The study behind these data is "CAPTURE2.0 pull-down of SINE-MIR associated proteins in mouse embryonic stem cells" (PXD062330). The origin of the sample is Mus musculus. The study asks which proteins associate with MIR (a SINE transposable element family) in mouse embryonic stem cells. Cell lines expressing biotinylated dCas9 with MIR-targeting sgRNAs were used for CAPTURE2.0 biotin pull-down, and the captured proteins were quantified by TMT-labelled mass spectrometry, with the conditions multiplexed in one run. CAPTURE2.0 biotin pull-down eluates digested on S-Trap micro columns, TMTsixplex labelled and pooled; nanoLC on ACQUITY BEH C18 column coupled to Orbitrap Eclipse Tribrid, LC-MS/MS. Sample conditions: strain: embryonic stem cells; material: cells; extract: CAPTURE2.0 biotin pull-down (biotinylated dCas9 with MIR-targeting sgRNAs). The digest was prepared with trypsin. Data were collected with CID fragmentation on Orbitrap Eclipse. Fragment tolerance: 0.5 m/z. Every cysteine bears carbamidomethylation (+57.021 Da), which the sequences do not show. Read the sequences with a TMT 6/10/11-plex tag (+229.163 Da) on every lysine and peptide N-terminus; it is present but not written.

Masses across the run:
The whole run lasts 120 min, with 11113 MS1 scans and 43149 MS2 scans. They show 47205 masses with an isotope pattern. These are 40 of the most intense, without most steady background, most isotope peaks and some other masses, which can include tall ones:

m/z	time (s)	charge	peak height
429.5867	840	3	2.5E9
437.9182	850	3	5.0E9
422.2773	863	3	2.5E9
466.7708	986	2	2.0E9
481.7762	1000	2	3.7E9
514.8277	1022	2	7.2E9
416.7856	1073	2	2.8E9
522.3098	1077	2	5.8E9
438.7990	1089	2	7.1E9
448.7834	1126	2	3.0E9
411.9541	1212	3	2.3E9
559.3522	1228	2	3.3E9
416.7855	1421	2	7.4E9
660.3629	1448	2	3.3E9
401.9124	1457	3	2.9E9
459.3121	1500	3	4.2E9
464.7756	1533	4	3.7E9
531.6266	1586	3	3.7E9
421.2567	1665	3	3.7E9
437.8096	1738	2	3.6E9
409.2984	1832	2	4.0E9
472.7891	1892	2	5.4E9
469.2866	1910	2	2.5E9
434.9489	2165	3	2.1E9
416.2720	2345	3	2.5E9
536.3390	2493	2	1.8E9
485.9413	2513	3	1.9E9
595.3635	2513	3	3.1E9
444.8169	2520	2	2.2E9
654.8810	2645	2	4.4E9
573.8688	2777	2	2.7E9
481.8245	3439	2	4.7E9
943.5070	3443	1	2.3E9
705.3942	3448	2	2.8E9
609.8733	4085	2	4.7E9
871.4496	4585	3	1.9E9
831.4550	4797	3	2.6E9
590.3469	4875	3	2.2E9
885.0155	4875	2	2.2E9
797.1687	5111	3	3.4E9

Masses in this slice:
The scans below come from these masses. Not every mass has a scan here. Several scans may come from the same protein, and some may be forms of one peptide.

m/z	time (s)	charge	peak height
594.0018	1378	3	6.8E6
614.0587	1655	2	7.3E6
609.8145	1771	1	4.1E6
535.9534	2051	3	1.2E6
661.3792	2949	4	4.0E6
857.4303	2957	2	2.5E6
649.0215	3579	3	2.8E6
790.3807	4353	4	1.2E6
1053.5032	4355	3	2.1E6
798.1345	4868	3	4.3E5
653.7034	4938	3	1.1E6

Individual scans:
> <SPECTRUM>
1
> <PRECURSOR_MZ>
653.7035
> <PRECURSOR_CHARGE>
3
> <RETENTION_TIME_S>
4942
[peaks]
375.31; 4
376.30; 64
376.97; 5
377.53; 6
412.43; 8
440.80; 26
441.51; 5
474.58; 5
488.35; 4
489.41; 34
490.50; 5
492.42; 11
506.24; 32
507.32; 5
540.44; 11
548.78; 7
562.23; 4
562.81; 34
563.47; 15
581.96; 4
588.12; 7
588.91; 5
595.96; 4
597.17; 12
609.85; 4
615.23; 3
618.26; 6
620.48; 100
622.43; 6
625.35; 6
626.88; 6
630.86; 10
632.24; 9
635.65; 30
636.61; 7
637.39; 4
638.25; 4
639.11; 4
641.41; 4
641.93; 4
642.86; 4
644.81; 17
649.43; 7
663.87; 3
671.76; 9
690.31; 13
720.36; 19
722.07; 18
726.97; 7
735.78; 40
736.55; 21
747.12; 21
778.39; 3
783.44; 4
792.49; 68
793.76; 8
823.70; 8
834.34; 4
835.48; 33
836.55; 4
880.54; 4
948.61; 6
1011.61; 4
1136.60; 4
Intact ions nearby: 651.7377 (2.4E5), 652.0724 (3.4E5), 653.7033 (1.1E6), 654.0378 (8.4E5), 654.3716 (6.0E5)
Possible peptides: {"MHVLLGMLDACIK": 0.99}
From: Tyrosine-protein kinase BAZ1B (Baz1b, Q9Z277)
Peaks accounted for: {"376.30": "y1", "412.43": "b5++", "440.80": "b6++", "489.41": "y2", "490.50": "y2 iso1", "506.24": "b7++", "540.44": "y7++", "562.81": "b8++", "620.48": "b9++", "625.35": "y9++", "649.43": "y3", "720.36": "y4", "735.78": "b11++", "792.49": "b12++", "835.48": "y5", "836.55": "y5 iso1", "880.54": "b6", "948.61": "y6", "1011.61": "b7", "1136.60": "y8"}

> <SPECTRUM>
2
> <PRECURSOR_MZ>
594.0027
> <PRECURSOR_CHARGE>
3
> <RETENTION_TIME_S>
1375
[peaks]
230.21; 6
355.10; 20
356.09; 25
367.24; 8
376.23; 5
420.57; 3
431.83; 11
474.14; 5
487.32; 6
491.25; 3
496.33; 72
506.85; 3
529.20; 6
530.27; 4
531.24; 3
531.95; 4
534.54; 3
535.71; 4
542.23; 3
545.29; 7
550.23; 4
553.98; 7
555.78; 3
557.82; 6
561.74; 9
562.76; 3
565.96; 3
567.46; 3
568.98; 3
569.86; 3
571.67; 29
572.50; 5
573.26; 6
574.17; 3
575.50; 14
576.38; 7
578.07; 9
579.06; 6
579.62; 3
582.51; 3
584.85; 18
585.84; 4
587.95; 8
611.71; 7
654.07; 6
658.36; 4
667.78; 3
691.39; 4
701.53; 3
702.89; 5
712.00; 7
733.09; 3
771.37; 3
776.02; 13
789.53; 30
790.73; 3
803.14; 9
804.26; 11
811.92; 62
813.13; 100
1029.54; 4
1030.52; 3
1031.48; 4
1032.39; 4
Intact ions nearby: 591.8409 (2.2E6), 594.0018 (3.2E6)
Possible peptides: {"SEEVDEEKK": 0.99}
From: Tyrosine-protein kinase BAZ1B (Baz1b, Q9Z277)
Peaks accounted for: {"367.24": "y2++", "376.23": "y1", "431.83": "y3++", "496.33": "y4++", "553.98": "y5++", "575.50": "b3", "576.38": "b3 iso1", "702.89": "b8++", "789.53": "b5"}

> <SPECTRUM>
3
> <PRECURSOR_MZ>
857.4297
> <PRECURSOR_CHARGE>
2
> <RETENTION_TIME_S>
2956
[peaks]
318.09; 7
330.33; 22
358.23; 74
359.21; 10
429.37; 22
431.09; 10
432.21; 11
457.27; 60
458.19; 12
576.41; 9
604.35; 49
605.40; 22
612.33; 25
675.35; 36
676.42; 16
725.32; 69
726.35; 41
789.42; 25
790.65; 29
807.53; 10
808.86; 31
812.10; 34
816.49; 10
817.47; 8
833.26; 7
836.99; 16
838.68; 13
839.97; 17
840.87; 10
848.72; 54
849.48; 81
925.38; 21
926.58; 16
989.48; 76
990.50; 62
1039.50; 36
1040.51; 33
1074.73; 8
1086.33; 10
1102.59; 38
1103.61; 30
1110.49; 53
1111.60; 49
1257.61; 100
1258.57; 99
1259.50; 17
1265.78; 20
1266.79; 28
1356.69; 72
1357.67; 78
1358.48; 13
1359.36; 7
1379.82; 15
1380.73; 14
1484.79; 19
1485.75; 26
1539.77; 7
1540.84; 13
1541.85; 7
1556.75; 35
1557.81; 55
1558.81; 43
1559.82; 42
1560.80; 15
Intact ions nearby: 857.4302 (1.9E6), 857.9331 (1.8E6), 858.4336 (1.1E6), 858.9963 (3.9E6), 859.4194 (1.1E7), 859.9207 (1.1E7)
Possible peptides: {"QVFANAELYNCR": 0.99}
From: Tyrosine-protein kinase BAZ1B (Baz1b, Q9Z277)
Peaks accounted for: {"318.09": "y2-NH3", "330.33": "a1", "358.23": "b1", "359.21": "b1 iso1", "429.37": "a2", "431.09": "y3-H2O", "432.21": "y3-NH3", "457.27": "b2", "458.19": "b2 iso1", "576.41": "a3", "604.35": "b3", "605.40": "b3 iso1", "612.33": "y4", "675.35": "b4", "676.42": "b4 iso1", "725.32": "y5", "726.35": "y5 iso1", "789.42": "b5", "848.72": "p-H2O++", "925.38": "y7", "989.48": "b7", "1039.50": "y8", "1074.73": "a8", "1102.59": "b8", "1103.61": "b8 iso1", "1110.49": "y9", "1257.61": "y10", "1258.57": "y10 iso1", "1265.78": "b9", "1356.69": "y11", "1379.82": "b10", "1380.73": "b10 iso1", "1539.77": "b11"}

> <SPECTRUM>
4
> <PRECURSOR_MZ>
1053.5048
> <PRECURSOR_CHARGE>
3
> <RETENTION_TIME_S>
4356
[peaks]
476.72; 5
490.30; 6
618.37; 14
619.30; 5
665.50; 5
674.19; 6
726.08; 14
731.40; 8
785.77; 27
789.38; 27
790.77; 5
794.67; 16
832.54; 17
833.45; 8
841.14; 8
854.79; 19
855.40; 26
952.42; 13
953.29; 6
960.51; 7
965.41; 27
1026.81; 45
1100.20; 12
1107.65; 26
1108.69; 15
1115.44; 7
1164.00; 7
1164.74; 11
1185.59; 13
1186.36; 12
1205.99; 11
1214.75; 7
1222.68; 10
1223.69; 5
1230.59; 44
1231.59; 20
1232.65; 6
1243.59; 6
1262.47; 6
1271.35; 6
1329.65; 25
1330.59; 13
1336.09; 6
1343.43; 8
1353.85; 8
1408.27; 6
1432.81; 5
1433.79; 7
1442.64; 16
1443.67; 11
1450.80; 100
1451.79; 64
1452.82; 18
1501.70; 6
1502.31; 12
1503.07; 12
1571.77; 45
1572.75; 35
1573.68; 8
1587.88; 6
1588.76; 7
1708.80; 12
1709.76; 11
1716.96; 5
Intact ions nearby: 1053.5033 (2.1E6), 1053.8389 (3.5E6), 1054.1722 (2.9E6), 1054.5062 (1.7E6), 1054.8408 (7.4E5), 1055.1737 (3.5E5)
Possible peptides: {"DEAEDYYDVIEHPMDFQTIQNK": 0.99}
From: Tyrosine-protein kinase BAZ1B (Baz1b, Q9Z277)
Peaks accounted for: {"476.72": "b6++", "490.30": "y2", "618.37": "y3", "619.30": "y3 iso1", "726.08": "y10++", "731.40": "y4", "789.38": "b5", "790.77": "y17+++", "794.67": "y11++", "832.54": "y5", "833.45": "y5 iso1", "854.79": "b12++", "952.42": "b6", "953.29": "b6 iso1", "960.51": "y6", "965.41": "y14++", "1026.81": "b15++", "1100.20": "b16++", "1107.65": "y7", "1108.69": "y7 iso1", "1115.44": "b7", "1164.00": "b17++", "1185.59": "y17++", "1214.75": "b18++", "1222.68": "y8", "1223.69": "y8 iso1", "1230.59": "b8", "1231.59": "b8 iso1", "1243.59": "y18++", "1271.35": "b19++", "1329.65": "b9", "1330.59": "b9 iso1", "1343.43": "y20++", "1353.85": "y9", "1432.81": "y10-H2O", "1433.79": "y10-NH3", "1442.64": "b10", "1443.67": "b10 iso1", "1450.80": "y10", "1451.79": "y10 iso1", "1571.77": "b11", "1572.75": "b11 iso1", "1587.88": "y11", "1588.76": "y11 iso1", "1708.80": "b12", "1709.76": "b12 iso1", "1716.96": "y12"}

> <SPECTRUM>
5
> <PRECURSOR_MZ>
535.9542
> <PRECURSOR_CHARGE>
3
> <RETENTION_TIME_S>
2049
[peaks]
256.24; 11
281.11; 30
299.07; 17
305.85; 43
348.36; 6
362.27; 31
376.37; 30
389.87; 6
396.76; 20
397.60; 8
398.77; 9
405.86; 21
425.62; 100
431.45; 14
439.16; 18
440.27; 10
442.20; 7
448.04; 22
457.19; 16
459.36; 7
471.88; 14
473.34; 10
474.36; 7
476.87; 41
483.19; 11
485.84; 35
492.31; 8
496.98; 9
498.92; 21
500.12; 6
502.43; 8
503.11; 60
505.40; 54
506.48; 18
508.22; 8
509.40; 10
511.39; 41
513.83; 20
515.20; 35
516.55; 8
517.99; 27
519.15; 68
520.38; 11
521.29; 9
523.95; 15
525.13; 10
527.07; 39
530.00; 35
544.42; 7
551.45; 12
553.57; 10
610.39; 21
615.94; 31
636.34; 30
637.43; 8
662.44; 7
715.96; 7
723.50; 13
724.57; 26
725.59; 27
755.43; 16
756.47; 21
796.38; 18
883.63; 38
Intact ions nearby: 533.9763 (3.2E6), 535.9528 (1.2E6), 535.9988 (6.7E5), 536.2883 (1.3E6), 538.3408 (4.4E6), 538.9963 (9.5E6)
Possible peptides: {"GSHVLSCMEK": 0.99}
From: Tyrosine-protein kinase BAZ1B (Baz1b, Q9Z277)
Peaks accounted for: {"256.24": "b3++", "305.85": "b4++", "362.27": "b5++", "376.37": "y1", "396.76": "b6-H2O++", "398.77": "y4++", "405.86": "b6++", "442.20": "y5++", "476.87": "b7-H2O++", "485.84": "b7++", "498.92": "y6++", "505.40": "y2", "506.48": "y2 iso1", "511.39": "b3", "530.00": "p-H2O+++", "551.45": "b8++", "610.39": "b4", "615.94": "b9++", "636.34": "y3", "637.43": "y3 iso1", "723.50": "b5", "796.38": "y4", "883.63": "y5"}

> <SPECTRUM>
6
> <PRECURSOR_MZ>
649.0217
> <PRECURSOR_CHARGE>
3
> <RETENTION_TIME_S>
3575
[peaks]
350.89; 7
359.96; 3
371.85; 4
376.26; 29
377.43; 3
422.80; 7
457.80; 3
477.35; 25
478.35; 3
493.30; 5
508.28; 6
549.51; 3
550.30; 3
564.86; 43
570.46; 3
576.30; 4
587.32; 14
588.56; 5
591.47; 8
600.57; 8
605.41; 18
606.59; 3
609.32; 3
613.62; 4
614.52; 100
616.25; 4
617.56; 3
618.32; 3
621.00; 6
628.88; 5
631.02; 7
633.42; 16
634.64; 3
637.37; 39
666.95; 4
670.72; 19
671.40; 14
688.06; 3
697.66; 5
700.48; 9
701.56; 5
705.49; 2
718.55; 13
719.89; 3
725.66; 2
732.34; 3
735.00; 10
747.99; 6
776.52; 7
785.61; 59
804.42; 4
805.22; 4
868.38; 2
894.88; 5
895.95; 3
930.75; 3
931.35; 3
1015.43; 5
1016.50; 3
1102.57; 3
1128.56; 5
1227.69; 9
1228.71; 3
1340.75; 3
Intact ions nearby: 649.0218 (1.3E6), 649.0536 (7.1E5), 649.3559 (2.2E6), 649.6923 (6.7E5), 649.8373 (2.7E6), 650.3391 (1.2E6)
Possible peptides: {"DDPEVDDLVLQTK": 0.99}
From: Tyrosine-protein kinase BAZ1B (Baz1b, Q9Z277)
Peaks accounted for: {"376.26": "y1", "377.43": "y1 iso1", "477.35": "y2", "478.35": "y2 iso1", "508.28": "b7++", "564.86": "b8++", "587.32": "y3-H2O", "605.41": "y3", "606.59": "y3 iso1", "614.52": "b9++", "670.72": "b10++", "700.48": "y4-H2O", "718.55": "y4", "785.61": "b12++", "930.75": "y6", "1015.43": "b7", "1016.50": "b7 iso1", "1128.56": "b8", "1227.69": "b9", "1228.71": "b9 iso1", "1340.75": "b10"}

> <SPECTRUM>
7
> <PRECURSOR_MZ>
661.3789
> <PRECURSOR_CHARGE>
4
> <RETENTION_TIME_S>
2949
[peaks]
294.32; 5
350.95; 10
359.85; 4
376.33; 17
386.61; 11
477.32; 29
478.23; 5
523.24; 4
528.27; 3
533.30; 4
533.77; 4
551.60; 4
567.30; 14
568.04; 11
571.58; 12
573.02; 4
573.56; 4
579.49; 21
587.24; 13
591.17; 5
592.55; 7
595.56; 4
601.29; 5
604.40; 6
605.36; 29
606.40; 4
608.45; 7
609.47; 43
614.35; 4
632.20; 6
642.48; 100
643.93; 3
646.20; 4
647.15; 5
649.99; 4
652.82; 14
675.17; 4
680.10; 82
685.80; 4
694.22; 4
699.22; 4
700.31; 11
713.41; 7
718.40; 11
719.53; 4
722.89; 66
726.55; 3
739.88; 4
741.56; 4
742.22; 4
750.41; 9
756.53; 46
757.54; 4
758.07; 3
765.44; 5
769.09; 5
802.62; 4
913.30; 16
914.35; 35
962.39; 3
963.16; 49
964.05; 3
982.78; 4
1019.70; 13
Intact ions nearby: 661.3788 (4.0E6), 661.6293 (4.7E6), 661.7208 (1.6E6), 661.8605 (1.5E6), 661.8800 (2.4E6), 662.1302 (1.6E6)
Compared with scan 6, this peptide measures about 697.44 Da heavier. Shared peaks include scan 6's y1, y2, y3 and y4. Moved by the same mass, divided by the ion's charge: that scan's b8++ to 913.30 (b12++ here), b9++ to 963.16 (b13++ here), b10++ to 1019.70 (b14++ here).
Possible peptides: {"SRPKDDPEVDDLVLQTK": 0.99}
From: Tyrosine-protein kinase BAZ1B (Baz1b, Q9Z277)
Peaks accounted for: {"376.33": "y1", "477.32": "y2", "478.23": "y2 iso1", "579.49": "b6++", "587.24": "y3-H2O", "605.36": "y3", "606.40": "y3 iso1", "609.47": "b12+++", "642.48": "b13+++", "680.10": "b14+++", "700.31": "y4-H2O", "718.40": "y4", "719.53": "y4 iso1", "722.89": "b15+++", "756.53": "b16+++", "913.30": "b12++", "963.16": "b13++", "1019.70": "b14++"}

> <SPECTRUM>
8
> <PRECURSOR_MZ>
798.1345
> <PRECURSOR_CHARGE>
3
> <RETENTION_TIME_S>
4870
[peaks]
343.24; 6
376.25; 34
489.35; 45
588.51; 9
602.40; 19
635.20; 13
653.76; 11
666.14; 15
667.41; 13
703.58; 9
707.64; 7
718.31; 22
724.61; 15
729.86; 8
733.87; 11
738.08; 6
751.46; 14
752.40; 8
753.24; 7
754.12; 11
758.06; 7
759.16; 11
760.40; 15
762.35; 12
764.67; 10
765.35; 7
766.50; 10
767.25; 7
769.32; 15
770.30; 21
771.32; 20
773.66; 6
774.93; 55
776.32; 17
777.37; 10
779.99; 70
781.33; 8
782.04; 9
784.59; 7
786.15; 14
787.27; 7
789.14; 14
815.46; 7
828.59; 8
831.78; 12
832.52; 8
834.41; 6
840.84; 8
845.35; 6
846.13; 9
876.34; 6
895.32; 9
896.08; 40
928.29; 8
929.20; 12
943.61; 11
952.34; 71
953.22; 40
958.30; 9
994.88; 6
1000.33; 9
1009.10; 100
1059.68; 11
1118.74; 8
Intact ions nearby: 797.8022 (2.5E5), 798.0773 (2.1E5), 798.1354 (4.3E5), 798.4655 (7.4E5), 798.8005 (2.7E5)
Possible peptides: {"HILLAVANDEELN(deam)QLLK": 0.60, "HILLAVAN(deam)DEELNQLLK": 0.15, "HILLAVANDEELNQ(deam)LLK": 0.15}
From: Core histone macro-H2A.1 (Macroh2a1, Q9QZQ8) (or a close relative)
Peaks accounted for, taking the likeliest candidate: {"376.25": "y1", "489.35": "y2", "602.40": "y3", "653.76": "b10++", "718.31": "b11++", "759.16": "y11++", "774.93": "b12++", "828.59": "y5-NH3", "845.35": "y5", "896.08": "b14++", "943.61": "b15-H2O++", "952.34": "b15++", "1009.10": "b16++"}

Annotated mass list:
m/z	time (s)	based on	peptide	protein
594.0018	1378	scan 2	SEEVDEEKK	Baz1b
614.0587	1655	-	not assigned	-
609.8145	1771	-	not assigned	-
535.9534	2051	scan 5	GSHVLSCMEK	Baz1b
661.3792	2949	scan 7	SRPKDDPEVDDLVLQTK	Baz1b
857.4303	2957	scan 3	QVFANAELYNCR	Baz1b
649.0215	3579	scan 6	DDPEVDDLVLQTK	Baz1b
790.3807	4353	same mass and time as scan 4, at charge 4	DEAEDYYDVIEHPMDFQTIQNK	Baz1b
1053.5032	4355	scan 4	DEAEDYYDVIEHPMDFQTIQNK	Baz1b
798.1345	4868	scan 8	HILLAVANDEELN(deam)QLLK (site uncertain)	Macroh2a1 (or a close relative)
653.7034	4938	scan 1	MHVLLGMLDACIK	Baz1b

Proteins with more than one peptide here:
- Scans 1, 2, 3, 4, 5, 6 and 7: 7 peptides of Tyrosine-protein kinase BAZ1B (Baz1b, Q9Z277). These scans cover residues 1130-1138, 1165-1177, 1315-1331, 1367-1388 and 1406-1427 of its 1479 residues.